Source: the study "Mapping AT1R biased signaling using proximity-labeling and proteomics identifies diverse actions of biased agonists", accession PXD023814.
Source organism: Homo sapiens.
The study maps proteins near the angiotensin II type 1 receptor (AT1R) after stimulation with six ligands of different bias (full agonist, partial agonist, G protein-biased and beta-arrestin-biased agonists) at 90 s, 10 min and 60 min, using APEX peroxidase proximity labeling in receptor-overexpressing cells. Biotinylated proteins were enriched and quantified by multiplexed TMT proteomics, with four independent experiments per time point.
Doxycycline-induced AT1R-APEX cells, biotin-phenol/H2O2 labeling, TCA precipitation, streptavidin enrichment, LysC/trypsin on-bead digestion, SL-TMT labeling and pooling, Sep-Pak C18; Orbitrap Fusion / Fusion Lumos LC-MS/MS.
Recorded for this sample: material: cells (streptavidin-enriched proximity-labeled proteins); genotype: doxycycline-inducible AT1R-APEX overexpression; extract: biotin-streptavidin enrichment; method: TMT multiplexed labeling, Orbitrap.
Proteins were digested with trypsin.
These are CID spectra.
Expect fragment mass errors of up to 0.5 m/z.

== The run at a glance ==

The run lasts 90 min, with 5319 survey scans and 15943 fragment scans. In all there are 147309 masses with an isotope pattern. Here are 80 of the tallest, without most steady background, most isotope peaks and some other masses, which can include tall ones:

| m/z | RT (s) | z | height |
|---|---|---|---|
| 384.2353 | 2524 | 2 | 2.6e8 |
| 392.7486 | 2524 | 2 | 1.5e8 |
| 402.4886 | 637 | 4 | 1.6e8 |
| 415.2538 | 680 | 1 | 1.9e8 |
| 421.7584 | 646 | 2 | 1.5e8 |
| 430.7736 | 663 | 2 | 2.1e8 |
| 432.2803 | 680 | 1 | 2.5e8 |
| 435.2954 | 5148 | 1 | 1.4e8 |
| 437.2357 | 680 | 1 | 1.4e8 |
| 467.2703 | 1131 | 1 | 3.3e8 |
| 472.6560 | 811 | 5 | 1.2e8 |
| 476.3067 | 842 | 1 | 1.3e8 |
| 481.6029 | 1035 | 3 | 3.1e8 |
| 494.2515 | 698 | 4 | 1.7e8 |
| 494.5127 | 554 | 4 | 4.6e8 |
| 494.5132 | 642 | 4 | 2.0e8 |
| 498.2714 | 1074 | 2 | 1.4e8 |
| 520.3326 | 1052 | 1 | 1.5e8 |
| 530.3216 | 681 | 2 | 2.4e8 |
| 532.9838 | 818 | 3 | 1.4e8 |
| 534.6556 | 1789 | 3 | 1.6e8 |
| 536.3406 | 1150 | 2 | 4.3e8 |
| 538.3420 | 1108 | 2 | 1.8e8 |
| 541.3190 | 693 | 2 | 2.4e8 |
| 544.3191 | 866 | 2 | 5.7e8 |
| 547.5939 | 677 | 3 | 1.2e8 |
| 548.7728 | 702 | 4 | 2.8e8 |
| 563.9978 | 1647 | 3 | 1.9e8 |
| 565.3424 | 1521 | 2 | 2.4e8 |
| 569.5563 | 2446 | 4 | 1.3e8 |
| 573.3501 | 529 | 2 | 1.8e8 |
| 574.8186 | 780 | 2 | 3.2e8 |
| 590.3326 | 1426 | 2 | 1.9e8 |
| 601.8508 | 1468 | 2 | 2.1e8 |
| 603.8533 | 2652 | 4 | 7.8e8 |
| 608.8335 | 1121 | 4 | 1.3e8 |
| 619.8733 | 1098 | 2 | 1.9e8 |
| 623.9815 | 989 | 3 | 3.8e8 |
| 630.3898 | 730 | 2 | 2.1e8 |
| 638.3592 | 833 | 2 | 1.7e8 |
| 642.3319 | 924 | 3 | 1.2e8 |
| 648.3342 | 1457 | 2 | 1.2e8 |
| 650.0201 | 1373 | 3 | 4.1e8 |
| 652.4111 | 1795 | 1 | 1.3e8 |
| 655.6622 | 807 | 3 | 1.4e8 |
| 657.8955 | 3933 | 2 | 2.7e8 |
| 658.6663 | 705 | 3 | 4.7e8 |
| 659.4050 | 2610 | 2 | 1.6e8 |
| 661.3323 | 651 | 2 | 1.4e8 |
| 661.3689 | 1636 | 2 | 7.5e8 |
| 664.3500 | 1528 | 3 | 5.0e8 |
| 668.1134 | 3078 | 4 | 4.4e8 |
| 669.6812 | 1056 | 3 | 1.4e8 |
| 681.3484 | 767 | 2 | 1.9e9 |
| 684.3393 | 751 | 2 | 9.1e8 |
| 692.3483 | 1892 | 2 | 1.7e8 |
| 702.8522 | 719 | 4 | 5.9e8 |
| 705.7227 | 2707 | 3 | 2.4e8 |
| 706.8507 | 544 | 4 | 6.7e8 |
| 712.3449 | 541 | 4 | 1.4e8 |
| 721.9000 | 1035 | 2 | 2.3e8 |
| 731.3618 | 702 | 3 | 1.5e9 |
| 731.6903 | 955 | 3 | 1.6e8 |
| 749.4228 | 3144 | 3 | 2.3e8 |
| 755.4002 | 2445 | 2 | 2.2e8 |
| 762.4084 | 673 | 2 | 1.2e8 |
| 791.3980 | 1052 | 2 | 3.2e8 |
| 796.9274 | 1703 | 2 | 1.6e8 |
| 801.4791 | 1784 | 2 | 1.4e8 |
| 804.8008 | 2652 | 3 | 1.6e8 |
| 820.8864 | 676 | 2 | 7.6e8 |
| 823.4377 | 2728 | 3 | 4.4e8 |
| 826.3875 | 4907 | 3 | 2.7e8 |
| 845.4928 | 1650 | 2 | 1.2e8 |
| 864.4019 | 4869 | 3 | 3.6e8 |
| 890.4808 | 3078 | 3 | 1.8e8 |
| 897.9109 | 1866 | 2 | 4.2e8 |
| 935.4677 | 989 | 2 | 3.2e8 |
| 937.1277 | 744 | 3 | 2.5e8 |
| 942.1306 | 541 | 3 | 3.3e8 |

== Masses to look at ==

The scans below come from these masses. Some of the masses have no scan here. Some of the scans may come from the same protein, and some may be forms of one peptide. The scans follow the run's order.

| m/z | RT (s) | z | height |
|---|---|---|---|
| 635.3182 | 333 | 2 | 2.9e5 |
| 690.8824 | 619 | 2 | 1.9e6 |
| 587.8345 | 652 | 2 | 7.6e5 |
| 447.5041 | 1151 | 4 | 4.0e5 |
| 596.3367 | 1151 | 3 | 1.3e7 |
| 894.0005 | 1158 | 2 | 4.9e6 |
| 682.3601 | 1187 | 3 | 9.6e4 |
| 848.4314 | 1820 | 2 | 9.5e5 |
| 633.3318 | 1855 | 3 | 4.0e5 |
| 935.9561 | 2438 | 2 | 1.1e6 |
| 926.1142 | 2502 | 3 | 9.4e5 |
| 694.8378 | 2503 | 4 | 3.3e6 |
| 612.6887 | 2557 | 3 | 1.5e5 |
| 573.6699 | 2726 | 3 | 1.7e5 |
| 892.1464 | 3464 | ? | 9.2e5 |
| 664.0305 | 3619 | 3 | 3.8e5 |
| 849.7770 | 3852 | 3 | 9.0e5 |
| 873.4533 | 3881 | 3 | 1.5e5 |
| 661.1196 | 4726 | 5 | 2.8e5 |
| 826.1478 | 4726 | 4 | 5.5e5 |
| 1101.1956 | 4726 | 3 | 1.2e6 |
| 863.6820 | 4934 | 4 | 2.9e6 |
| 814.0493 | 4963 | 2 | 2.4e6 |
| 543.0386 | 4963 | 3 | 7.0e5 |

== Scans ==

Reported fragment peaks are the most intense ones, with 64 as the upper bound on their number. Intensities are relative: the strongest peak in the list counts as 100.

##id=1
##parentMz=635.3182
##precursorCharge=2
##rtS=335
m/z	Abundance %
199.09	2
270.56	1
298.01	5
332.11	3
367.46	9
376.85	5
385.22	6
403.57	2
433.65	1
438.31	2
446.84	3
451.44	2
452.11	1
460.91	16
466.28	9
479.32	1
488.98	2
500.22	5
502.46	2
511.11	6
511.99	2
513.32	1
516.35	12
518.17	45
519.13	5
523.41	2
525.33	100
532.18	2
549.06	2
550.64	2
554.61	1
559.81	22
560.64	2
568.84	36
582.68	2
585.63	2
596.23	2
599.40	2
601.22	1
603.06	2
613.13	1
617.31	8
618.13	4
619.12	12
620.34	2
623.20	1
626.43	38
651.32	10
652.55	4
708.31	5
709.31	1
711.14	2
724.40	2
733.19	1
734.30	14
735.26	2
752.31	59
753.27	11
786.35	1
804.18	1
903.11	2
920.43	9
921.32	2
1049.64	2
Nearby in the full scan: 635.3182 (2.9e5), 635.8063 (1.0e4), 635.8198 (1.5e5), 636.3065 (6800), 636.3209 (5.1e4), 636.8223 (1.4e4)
Rank 1: [+229.1629]-HVGQTPAESD
Confidence: 99%
Matched peaks: 332.11 -> y3-H2O; 376.85 -> b5^2+; 460.91 -> b7^2+; 466.28 -> b2; 500.22 -> y5-H2O; 516.35 -> b8-H2O^2+; 518.17 -> y5; 519.13 -> y5 M+1; 525.33 -> b8^2+; 559.81 -> b9-H2O^2+; 568.84 -> b9^2+; 619.12 -> y6; 626.43 -> precursor-H2O^2+; 651.32 -> b4; 724.40 -> a5; 734.30 -> b5-H2O; 752.31 -> b5; 753.27 -> b5 M+1; 920.43 -> b7; 921.32 -> b7 M+1; 1049.64 -> b8

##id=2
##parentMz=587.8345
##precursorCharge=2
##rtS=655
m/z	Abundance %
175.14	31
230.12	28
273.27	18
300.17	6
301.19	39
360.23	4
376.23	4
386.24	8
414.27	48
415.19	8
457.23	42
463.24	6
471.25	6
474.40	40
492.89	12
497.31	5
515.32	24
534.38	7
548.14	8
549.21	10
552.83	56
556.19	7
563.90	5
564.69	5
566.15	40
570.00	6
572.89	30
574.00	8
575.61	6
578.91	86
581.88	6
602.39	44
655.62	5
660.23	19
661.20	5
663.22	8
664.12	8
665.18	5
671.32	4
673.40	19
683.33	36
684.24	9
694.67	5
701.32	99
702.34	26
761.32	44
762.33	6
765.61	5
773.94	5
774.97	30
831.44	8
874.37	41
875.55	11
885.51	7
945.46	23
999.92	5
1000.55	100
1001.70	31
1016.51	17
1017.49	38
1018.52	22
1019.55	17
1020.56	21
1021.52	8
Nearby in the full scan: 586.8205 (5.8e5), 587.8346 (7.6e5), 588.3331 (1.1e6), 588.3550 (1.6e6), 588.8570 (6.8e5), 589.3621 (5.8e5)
Rank 1: [+229.1629]-ALTSVPSDR
Confidence: 99%
Matched peaks: 175.14 -> y1; 273.27 -> a1; 301.19 -> b1; 360.23 -> y3-NH3; 386.24 -> a2; 414.27 -> b2; 415.19 -> b2 M+1; 474.40 -> y4; 497.31 -> b3-H2O; 515.32 -> b3; 556.19 -> y5-NH3; 578.91 -> precursor-H2O^2+; 602.39 -> b4; 660.23 -> y6; 661.20 -> y6 M+1; 673.40 -> a5; 701.32 -> b5; 702.34 -> b5 M+1; 761.32 -> y7; 762.33 -> y7 M+1; 874.37 -> y8; 875.55 -> y8 M+1; 885.51 -> b7; 1000.55 -> b8; 1001.70 -> b8 M+1

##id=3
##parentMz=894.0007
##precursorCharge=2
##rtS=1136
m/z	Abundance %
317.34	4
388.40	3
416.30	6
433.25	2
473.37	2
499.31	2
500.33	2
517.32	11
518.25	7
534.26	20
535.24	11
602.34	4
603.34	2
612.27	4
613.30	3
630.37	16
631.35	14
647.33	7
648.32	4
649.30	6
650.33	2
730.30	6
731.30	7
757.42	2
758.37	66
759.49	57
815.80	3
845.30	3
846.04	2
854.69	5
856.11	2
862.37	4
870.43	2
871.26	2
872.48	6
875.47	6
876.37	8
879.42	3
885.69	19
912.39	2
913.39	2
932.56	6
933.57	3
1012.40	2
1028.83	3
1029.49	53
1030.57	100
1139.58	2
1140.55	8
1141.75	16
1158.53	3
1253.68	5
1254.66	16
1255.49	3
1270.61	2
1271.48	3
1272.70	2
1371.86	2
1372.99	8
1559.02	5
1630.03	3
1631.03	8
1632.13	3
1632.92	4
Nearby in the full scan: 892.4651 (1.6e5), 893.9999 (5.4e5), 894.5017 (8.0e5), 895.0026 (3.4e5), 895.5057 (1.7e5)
Rank 1: [+229.1629]-SVTLQPGPEDTGK[+229.1629]
Confidence: 99%
Matched peaks: 388.40 -> a2; 433.25 -> y2; 499.31 -> b3-H2O; 517.32 -> b3; 534.26 -> y3; 602.34 -> a4; 612.27 -> b4-H2O; 630.37 -> b4; 649.30 -> y4; 650.33 -> y4 M+1; 758.37 -> b5; 875.47 -> y6; 885.69 -> precursor-NH3^2+; 932.56 -> y7; 933.57 -> y7 M+1; 1012.40 -> y8-NH3; 1029.49 -> y8; 1139.58 -> y9-H2O; 1140.55 -> y9-NH3; 1270.61 -> y10

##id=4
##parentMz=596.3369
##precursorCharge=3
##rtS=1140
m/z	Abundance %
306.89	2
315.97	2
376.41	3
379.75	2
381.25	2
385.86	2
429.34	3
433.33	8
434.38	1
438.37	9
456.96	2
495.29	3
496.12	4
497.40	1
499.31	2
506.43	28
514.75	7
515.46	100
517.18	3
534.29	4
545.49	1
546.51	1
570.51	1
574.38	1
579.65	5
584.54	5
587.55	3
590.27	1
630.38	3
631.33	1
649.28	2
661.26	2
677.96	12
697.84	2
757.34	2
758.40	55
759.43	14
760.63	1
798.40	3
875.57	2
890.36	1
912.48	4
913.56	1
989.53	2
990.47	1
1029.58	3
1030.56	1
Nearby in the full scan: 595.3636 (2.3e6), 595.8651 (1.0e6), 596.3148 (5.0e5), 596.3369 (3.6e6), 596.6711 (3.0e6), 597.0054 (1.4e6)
The same neutral mass as scan 3, at another charge and at about the same time. Recurring here: scan 3's b4, b5, y2, y3, y4, y6 and y8.
Rank 1: [+229.1629]-SVTLQPGPEDTGK[+229.1629]
Confidence: 99%
Matched peaks: 376.41 -> y1; 429.34 -> y6-H2O^2+; 433.33 -> y2; 434.38 -> y2 M+1; 438.37 -> y6^2+; 506.43 -> y8-H2O^2+; 515.46 -> y8^2+; 534.29 -> y3; 630.38 -> b4; 631.33 -> b4 M+1; 649.28 -> y4; 677.96 -> b11^2+; 758.40 -> b5; 759.43 -> b5 M+1; 875.57 -> y6; 912.48 -> b7; 913.56 -> b7 M+1; 1029.58 -> y8; 1030.56 -> y8 M+1

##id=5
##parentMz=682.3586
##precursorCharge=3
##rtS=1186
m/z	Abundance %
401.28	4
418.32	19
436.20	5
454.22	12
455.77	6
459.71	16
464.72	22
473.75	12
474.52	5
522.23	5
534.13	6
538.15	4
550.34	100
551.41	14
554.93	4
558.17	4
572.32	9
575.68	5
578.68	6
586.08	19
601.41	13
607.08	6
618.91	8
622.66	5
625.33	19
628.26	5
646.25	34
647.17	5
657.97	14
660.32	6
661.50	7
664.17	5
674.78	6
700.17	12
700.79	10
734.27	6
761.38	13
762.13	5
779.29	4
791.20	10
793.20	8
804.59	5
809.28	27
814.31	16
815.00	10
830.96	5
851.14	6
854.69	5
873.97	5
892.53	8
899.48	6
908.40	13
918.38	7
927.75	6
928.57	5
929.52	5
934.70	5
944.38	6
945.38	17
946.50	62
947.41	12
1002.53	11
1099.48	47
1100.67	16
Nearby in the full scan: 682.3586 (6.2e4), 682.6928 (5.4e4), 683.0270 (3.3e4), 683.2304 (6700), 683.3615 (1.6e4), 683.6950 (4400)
Rank 1: [+229.1629]-PGPGSPSHPGALDLDGVSR
Confidence: 99%
Matched peaks: 418.32 -> y4; 473.75 -> b8^2+ or y9^2+; 550.34 -> y11^2+; 618.91 -> y12^2+; 625.33 -> b5; 646.25 -> y6; 647.17 -> y6 M+1; 700.17 -> b13^2+; 761.38 -> y7; 809.28 -> b7; 814.31 -> b15^2+; 892.53 -> b17^2+; 945.38 -> y9; 946.50 -> b8; 947.41 -> b8 M+1; 1002.53 -> y10; 1099.48 -> y11

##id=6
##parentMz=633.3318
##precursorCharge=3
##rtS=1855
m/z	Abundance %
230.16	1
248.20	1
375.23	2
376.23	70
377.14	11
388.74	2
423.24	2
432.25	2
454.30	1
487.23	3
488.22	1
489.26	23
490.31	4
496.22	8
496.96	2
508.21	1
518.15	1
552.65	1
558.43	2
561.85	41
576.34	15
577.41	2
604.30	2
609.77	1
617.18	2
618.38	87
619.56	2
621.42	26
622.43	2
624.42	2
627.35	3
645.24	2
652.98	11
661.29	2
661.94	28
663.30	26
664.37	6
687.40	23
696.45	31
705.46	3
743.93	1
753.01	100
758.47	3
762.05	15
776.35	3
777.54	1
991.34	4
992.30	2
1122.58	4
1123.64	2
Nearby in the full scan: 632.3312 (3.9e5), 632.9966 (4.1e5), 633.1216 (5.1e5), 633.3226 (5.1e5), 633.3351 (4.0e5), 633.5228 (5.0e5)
Rank 1: [+229.1629]-C[+57.0215]QDETQMISSLK[+229.1629]
Confidence: 99%
Matched peaks: 376.23 -> y1; 377.14 -> y1 M+1; 487.23 -> b6-H2O^2+; 489.26 -> y2; 490.31 -> y2 M+1; 496.22 -> b6^2+; 561.85 -> b7^2+; 576.34 -> y3; 577.41 -> y3 M+1; 618.38 -> b8^2+; 624.42 -> y9-H2O^2+; 627.35 -> precursor-H2O^3+; 652.98 -> b9-H2O^2+; 661.94 -> b9^2+; 663.30 -> y4; 664.37 -> y4 M+1; 696.45 -> b10-H2O^2+; 705.46 -> b10^2+; 753.01 -> b11-H2O^2+; 758.47 -> y5-H2O; 762.05 -> b11^2+; 776.35 -> y5; 777.54 -> y5 M+1; 991.34 -> b6; 992.30 -> b6 M+1; 1122.58 -> b7; 1123.64 -> b7 M+1

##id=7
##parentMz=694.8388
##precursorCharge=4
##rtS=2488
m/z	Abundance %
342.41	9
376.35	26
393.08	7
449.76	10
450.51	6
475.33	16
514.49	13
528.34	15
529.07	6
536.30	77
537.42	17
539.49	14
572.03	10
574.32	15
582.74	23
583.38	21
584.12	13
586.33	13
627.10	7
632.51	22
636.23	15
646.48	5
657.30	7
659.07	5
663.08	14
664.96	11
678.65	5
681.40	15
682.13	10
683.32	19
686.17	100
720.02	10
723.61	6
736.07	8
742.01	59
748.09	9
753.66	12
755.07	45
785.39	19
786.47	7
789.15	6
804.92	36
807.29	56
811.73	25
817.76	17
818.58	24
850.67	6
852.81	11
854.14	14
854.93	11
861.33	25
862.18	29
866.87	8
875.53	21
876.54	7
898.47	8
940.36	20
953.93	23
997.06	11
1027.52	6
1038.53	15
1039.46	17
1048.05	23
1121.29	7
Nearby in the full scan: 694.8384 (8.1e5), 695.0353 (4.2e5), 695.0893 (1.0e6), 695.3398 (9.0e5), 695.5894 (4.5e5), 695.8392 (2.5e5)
Rank 1: [+229.1629]-C[+57.0215]PVAQLEQDDQVSPSSTFC[+57.0215]K[+229.1629] with a sodium ion in place of a proton (+21.982 Da); the site is not settled
Confidence: 90%
Matched peaks: 342.41 -> y3^2+; 376.35 -> y1; 528.34 -> y7^2+; 536.30 -> y2; 537.42 -> y2 M+1; 572.03 -> y8^2+; 586.33 -> b3; 657.30 -> b4; 683.32 -> y3; 785.39 -> b5; 786.47 -> b5 M+1; 811.73 -> y12^2+; 817.76 -> b12^2+; 861.33 -> b13^2+; 875.53 -> y13^2+; 898.47 -> b6; 940.36 -> y14^2+ or y6-H2O; 953.93 -> b15^2+; 1027.52 -> b7; 1038.53 -> y7-NH3 or b17-H2O^2+; 1121.29 -> b18^2+

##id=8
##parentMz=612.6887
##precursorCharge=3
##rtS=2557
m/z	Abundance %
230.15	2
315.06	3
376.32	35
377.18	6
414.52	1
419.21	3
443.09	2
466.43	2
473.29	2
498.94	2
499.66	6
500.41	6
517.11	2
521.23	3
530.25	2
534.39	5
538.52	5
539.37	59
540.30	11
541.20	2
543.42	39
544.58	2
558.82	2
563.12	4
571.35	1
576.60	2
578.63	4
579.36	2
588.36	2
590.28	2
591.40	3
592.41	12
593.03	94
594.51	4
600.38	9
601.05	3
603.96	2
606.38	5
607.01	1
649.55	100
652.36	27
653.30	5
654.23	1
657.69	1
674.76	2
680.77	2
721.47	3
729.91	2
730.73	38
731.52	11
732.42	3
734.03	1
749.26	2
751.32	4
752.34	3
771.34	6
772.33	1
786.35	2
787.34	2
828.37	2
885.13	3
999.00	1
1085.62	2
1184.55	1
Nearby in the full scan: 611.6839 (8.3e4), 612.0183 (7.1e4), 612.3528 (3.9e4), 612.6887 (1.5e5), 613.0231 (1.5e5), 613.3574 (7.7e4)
Rank 1: [+229.1629]-AEELVGQEVLYK[+229.1629]
Confidence: 99%
Matched peaks: 376.32 -> y1; 377.18 -> y1 M+1; 521.23 -> y2-H2O; 534.39 -> b8-H2O^2+; 539.37 -> y2; 540.30 -> y2 M+1; 543.42 -> b8^2+; 593.03 -> b9^2+; 649.55 -> b10^2+; 652.36 -> y3; 653.30 -> y3 M+1; 730.73 -> b11^2+; 751.32 -> y4; 771.34 -> b5; 772.33 -> b5 M+1; 1085.62 -> b8

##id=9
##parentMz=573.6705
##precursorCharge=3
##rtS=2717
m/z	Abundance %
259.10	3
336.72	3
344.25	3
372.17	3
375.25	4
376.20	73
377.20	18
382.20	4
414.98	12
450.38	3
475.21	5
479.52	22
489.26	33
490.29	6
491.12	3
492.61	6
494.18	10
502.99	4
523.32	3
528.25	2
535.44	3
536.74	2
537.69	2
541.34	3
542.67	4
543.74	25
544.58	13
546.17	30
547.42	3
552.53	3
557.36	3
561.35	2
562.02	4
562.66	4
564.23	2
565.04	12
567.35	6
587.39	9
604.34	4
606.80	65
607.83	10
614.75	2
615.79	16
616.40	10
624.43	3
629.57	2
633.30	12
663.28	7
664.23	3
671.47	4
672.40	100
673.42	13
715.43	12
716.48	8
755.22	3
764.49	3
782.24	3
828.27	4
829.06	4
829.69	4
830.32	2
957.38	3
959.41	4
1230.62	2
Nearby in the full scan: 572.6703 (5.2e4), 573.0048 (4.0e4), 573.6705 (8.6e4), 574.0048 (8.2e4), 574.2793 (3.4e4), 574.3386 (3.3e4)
Rank 1: [+229.1629]-DASLVLEESGLK[+229.1629]
Confidence: 99%
Matched peaks: 376.20 -> y1; 377.20 -> y1 M+1; 414.98 -> b6^2+; 475.21 -> a3; 479.52 -> b7^2+; 489.26 -> y2; 490.29 -> y2 M+1; 494.18 -> y7-NH3^2+ or y7-H2O^2+; 528.25 -> y3-H2O; 546.17 -> y3; 552.53 -> y8^2+; 587.39 -> b9^2+; 606.80 -> b10-H2O^2+; 615.79 -> b10^2+; 633.30 -> y4; 672.40 -> b11^2+; 715.43 -> b5; 957.38 -> b7; 1230.62 -> b10

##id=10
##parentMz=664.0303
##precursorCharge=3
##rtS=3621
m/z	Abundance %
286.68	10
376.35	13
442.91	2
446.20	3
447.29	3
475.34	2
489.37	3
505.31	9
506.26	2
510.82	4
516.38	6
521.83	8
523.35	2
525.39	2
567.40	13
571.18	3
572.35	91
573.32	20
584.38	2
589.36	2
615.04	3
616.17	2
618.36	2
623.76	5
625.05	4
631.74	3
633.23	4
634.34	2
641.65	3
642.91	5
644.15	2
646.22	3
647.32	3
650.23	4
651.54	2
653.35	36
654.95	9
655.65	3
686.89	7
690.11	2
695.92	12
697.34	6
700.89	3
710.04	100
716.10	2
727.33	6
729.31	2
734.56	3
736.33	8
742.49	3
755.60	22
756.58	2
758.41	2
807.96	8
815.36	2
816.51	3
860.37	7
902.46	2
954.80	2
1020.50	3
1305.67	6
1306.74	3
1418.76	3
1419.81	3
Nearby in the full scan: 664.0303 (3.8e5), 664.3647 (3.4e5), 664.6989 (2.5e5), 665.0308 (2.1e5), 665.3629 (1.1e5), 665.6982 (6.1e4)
Rank 1: [+229.1629]-AADELMC[+57.0215]IDGIPVK[+229.1629]
Confidence: 99%
Matched peaks: 286.68 -> y3^2+; 376.35 -> y1; 475.34 -> y2; 510.82 -> b7^2+; 567.40 -> b8^2+; 572.35 -> y3; 573.32 -> y3 M+1; 625.05 -> b9^2+; 653.35 -> b10^2+; 710.04 -> b11^2+; 729.31 -> b5; 742.49 -> y5; 758.41 -> b12^2+; 807.96 -> b13^2+; 860.37 -> b6; 1020.50 -> b7; 1305.67 -> b10; 1306.74 -> b10 M+1; 1418.76 -> b11; 1419.81 -> b11 M+1

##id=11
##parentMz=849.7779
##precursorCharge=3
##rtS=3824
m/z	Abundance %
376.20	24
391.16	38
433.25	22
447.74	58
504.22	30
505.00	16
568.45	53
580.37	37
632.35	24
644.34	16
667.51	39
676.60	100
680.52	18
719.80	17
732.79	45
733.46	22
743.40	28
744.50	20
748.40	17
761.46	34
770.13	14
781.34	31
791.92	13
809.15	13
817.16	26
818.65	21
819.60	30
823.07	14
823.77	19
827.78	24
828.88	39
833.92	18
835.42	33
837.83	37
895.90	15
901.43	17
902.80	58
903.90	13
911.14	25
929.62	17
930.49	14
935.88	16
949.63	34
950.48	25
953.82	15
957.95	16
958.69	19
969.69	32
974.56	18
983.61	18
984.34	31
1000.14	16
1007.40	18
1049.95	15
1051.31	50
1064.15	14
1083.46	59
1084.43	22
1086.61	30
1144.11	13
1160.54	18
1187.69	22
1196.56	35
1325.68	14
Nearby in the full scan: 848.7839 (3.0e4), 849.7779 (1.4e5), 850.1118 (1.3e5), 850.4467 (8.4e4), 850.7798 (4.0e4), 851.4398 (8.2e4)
Rank 1: [+229.1629]-LLTSHLLQSEIGDYDETLDR
Confidence: 99%
Matched peaks: 391.16 -> b5^2+; 447.74 -> b6^2+; 504.22 -> y4; 568.45 -> b8^2+; 644.34 -> b4; 667.51 -> b10-H2O^2+; 676.60 -> b10^2+; 732.79 -> b11^2+; 748.40 -> y6; 761.46 -> b12^2+; 781.34 -> b5; 827.78 -> y14^2+; 911.14 -> y7; 957.95 -> b15^2+; 1064.15 -> b17-H2O^2+; 1083.46 -> y9; 1084.43 -> y9 M+1; 1196.56 -> y10; 1325.68 -> y11

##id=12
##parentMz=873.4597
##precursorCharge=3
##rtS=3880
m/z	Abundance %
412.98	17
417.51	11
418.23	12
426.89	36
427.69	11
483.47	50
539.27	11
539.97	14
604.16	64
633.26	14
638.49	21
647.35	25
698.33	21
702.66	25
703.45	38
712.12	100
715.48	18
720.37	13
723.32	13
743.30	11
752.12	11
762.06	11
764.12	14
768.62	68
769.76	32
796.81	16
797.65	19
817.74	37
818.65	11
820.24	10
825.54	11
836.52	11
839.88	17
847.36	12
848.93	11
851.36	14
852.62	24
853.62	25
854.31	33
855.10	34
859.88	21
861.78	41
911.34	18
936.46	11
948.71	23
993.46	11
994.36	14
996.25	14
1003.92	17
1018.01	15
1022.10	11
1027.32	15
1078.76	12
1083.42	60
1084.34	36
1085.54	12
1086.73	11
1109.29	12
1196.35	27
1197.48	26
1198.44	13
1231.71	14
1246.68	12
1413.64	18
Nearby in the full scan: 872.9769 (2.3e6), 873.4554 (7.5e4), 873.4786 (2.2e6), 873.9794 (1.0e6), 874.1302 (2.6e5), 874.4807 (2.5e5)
Against scan 11, this peptide measures about 71.05 Da heavier. Shared peaks include scan 11's y7, y9 and y10. Shifted by that mass, divided by the ion's charge: that scan's b4 to 715.48 (b5 here), b5 to 852.62 (b6 here), b5^2+ to 426.89 (b6^2+ here), b6^2+ to 483.47 (b7^2+ here), b8^2+ to 604.16 (b9^2+ here).
Rank 1: [+229.1629]-ALLTSHLLQSEIGDYDETLDR
Confidence: 99%
Matched peaks: 426.89 -> b6^2+; 483.47 -> b7^2+; 539.97 -> b8^2+; 604.16 -> b9^2+; 633.26 -> y5; 638.49 -> b10-H2O^2+; 647.35 -> b10^2+; 712.12 -> b11^2+; 715.48 -> b5; 768.62 -> b12^2+; 796.81 -> b13^2+; 852.62 -> b6; 854.31 -> b14^2+; 911.34 -> y7; 936.46 -> b15^2+; 993.46 -> b16^2+; 996.25 -> y17^2+; 1078.76 -> b8; 1083.42 -> y9; 1084.34 -> y9 M+1; 1196.35 -> y10

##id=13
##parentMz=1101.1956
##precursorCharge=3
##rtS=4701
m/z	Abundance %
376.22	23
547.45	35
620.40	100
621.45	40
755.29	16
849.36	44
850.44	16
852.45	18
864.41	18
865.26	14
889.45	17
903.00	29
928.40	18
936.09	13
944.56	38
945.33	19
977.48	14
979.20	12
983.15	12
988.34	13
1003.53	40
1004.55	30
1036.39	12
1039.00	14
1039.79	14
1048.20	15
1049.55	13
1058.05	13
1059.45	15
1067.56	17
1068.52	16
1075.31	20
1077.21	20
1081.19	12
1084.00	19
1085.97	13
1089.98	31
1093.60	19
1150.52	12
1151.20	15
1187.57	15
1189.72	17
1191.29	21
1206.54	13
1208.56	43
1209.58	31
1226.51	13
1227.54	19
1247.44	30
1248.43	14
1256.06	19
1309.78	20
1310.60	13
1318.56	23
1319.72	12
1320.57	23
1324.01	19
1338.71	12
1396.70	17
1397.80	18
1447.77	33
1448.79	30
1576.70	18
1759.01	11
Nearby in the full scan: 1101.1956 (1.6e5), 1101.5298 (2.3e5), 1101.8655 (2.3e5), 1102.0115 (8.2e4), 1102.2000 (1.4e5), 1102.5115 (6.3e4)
Rank 1: [+229.1629]-GDPFQNDPFAEQQTTSTDPFGGDPFK[+229.1629]
Confidence: 90%
Matched peaks: 376.22 -> y1; 547.45 -> y8^2+; 620.40 -> y3; 621.45 -> y3 M+1; 849.36 -> y6; 850.44 -> y6 M+1; 852.45 -> b13^2+; 864.41 -> y14^2+; 903.00 -> b14^2+; 928.40 -> y15^2+; 944.56 -> b15-H2O^2+; 1003.53 -> b7; 1004.55 -> b7 M+1; 1093.60 -> y8; 1150.52 -> y19^2+; 1208.56 -> y9; 1209.58 -> y9 M+1; 1227.54 -> b20^2+; 1247.44 -> b9; 1248.43 -> b9 M+1; 1309.78 -> y10; 1310.60 -> y10 M+1; 1318.56 -> b10; 1319.72 -> b10 M+1; 1396.70 -> y11; 1447.77 -> b11; 1448.79 -> b11 M+1

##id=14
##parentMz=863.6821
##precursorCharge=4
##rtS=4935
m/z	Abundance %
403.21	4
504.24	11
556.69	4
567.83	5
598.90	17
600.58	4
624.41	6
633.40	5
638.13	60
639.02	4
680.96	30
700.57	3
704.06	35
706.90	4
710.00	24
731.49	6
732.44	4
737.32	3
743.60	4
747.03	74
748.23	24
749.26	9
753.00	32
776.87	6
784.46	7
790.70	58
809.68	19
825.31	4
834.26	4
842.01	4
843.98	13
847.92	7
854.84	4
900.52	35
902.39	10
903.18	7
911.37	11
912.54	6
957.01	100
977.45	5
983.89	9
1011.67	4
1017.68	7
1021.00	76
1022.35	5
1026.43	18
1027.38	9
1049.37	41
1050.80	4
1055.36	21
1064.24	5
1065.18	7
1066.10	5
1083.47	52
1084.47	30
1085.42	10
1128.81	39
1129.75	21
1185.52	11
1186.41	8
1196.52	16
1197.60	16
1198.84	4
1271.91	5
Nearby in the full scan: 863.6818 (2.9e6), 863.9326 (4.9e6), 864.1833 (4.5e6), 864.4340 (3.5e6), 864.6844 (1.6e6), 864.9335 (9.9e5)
Relative to scan 12, the neutral mass is about 833.34 Da heavier. Shared peaks include scan 12's y5, y7, y9 and y10. Moved by the same mass, divided by the ion's charge: that scan's b8^2+ to 957.01 (b16^2+ here), b9^2+ to 1021.00 (b17^2+ here), b10^2+ to 1064.24 (b18^2+ here), b11^2+ to 1128.81 (b19^2+ here), b12^2+ to 1185.52 (b20^2+ here).
Rank 1: [+229.1629]-LTC[+57.0215]ADTTAALLTSHLLQSEIGDYDETLDR
Confidence: 90%
Matched peaks: 403.21 -> y3; 504.24 -> y4; 598.90 -> y10^2+; 633.40 -> y5; 680.96 -> b11^2+; 706.90 -> y12^2+; 911.37 -> y7; 912.54 -> y7 M+1; 957.01 -> b16^2+; 1021.00 -> b17^2+; 1026.43 -> y8; 1027.38 -> y8 M+1; 1064.24 -> b18^2+; 1083.47 -> y9; 1084.47 -> y9 M+1; 1128.81 -> b19^2+; 1185.52 -> b20^2+; 1196.52 -> y10

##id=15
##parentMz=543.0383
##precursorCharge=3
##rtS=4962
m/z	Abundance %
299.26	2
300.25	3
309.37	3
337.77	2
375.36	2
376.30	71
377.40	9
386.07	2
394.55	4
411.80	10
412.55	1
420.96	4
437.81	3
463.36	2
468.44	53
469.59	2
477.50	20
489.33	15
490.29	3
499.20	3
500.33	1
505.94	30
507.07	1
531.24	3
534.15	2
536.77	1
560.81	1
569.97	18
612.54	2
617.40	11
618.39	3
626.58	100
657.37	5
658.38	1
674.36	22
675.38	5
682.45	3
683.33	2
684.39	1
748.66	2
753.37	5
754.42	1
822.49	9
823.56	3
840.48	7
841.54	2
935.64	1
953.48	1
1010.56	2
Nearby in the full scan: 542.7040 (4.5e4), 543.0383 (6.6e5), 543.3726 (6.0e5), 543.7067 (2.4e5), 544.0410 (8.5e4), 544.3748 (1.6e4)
Rank 1: [+229.1629]-LLIIASIGQLK[+229.1629]
Confidence: 99%
Matched peaks: 309.37 -> y3^2+; 337.77 -> y4^2+; 376.30 -> y1; 411.80 -> b6-H2O^2+; 420.96 -> b6^2+; 437.81 -> y6^2+; 468.44 -> b7-H2O^2+; 477.50 -> b7^2+; 489.33 -> y2; 490.29 -> y2 M+1; 505.94 -> b8^2+; 569.97 -> b9^2+; 617.40 -> y3; 618.39 -> y3 M+1; 626.58 -> b10^2+; 657.37 -> y4-NH3; 658.38 -> y4-NH3 M+1; 674.36 -> y4; 675.38 -> y4 M+1; 682.45 -> b4; 683.33 -> b4 M+1; 753.37 -> b5; 754.42 -> b5 M+1; 822.49 -> b6-H2O; 823.56 -> b6-H2O M+1; 840.48 -> b6; 841.54 -> b6 M+1; 1010.56 -> b8

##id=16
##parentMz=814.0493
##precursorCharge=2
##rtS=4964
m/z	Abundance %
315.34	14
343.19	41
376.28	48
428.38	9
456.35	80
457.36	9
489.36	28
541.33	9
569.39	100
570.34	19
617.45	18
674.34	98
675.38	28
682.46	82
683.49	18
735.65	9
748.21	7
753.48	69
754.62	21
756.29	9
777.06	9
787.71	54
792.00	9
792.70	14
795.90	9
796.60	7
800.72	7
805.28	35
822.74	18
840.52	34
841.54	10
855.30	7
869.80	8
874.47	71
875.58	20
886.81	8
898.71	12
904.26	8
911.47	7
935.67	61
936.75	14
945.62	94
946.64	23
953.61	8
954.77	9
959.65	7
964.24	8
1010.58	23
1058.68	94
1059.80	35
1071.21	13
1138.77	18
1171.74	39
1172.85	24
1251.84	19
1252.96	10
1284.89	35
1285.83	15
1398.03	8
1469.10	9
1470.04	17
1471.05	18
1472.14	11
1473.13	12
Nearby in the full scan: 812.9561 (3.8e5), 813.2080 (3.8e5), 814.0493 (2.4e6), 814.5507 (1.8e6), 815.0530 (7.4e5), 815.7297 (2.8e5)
Same neutral mass as scan 15, in a different charge state and at about the same time. The peaks in common include that scan's b4, b5, b6, b8, y1, y2, y3 and y4.
Rank 1: [+229.1629]-LLIIASIGQLK[+229.1629]
Confidence: 99%
Matched peaks: 315.34 -> a1; 343.19 -> b1; 376.28 -> y1; 428.38 -> a2; 456.35 -> b2; 457.36 -> b2 M+1; 489.36 -> y2; 541.33 -> a3; 569.39 -> b3; 570.34 -> b3 M+1; 617.45 -> y3; 674.34 -> y4; 675.38 -> y4 M+1; 682.46 -> b4; 683.49 -> b4 M+1; 753.48 -> b5; 754.62 -> b5 M+1; 805.28 -> precursor-H2O^2+; 840.52 -> b6; 841.54 -> b6 M+1; 874.47 -> y6; 875.58 -> y6 M+1; 935.67 -> b7-H2O; 936.75 -> b7-H2O M+1; 945.62 -> y7; 946.64 -> y7 M+1; 953.61 -> b7; 1010.58 -> b8; 1058.68 -> y8; 1059.80 -> y8 M+1; 1138.77 -> b9; 1171.74 -> y9; 1172.85 -> y9 M+1; 1251.84 -> b10; 1252.96 -> b10 M+1; 1284.89 -> y10; 1285.83 -> y10 M+1

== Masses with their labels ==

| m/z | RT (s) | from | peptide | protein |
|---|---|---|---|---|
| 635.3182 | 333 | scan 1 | [+229.1629]-HVGQTPAESD | FARP2 |
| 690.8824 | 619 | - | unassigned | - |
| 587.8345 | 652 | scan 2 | [+229.1629]-ALTSVPSDR | CNNM4 |
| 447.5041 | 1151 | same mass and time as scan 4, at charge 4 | [+229.1629]-SVTLQPGPEDTGK[+229.1629] | ARRB2 (or a close relative) |
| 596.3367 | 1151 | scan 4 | [+229.1629]-SVTLQPGPEDTGK[+229.1629] | ARRB2 (or a close relative) |
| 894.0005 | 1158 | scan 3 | [+229.1629]-SVTLQPGPEDTGK[+229.1629] | ARRB2 (or a close relative) |
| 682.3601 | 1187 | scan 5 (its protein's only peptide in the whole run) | [+229.1629]-PGPGSPSHPGALDLDGVSR | SH3PXD2B (rests on one peptide) |
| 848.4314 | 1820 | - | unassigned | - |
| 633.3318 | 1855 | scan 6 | [+229.1629]-C[+57.0215]QDETQMISSLK[+229.1629] | EPS15L1 |
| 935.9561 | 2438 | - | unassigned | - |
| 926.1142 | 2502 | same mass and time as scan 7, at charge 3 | [+229.1629]-C[+57.0215]PVAQLEQDDQVSPSSTFC[+57.0215]K[+229.1629] + a sodium ion in place of a proton (+21.982 Da) (site open) | ARRB2 |
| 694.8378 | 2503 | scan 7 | [+229.1629]-C[+57.0215]PVAQLEQDDQVSPSSTFC[+57.0215]K[+229.1629] with a sodium ion in place of a proton (+21.982 Da); the site is not settled | ARRB2 |
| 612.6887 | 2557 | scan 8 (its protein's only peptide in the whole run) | [+229.1629]-AEELVGQEVLYK[+229.1629] | PLAAT3 (rests on one peptide) |
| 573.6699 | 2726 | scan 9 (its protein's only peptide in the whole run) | [+229.1629]-DASLVLEESGLK[+229.1629] | CCDC88C (rests on one peptide) |
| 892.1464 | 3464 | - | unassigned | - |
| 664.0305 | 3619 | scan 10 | [+229.1629]-AADELMC[+57.0215]IDGIPVK[+229.1629] | MAGI3 |
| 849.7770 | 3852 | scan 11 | [+229.1629]-LLTSHLLQSEIGDYDETLDR | FARP2 |
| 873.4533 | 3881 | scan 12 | [+229.1629]-ALLTSHLLQSEIGDYDETLDR | FARP2 |
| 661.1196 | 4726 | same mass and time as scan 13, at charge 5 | [+229.1629]-GDPFQNDPFAEQQTTSTDPFGGDPFK[+229.1629] | EPS15L1 |
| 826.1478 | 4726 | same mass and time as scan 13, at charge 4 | [+229.1629]-GDPFQNDPFAEQQTTSTDPFGGDPFK[+229.1629] | EPS15L1 |
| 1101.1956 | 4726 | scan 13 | [+229.1629]-GDPFQNDPFAEQQTTSTDPFGGDPFK[+229.1629] | EPS15L1 |
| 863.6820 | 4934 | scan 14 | [+229.1629]-LTC[+57.0215]ADTTAALLTSHLLQSEIGDYDETLDR | FARP2 |
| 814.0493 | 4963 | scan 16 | [+229.1629]-LLIIASIGQLK[+229.1629] | TBCE |
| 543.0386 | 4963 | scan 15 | [+229.1629]-LLIIASIGQLK[+229.1629] | TBCE |

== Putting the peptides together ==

- Scans 1, 11, 12 and 14: 4 peptides of FERM, ARHGEF and pleckstrin domain-containing protein 2 (FARP2, O94887). These scans cover residues 153-181 and 207-216 of its 1054 residues.
- Scans 3, 4 and 7: 2 peptides of Beta-arrestin-2 (ARRB2, P32121). These scans cover residues 127-139 and 252-271 of its 409 residues. 1 of the peptides could also come from a close relative.
- Scans 6 and 13: 2 peptides of Epidermal growth factor receptor substrate 15-like 1 (EPS15L1, Q9UBC2). These scans cover residues 470-481 and 639-664 of its 864 residues.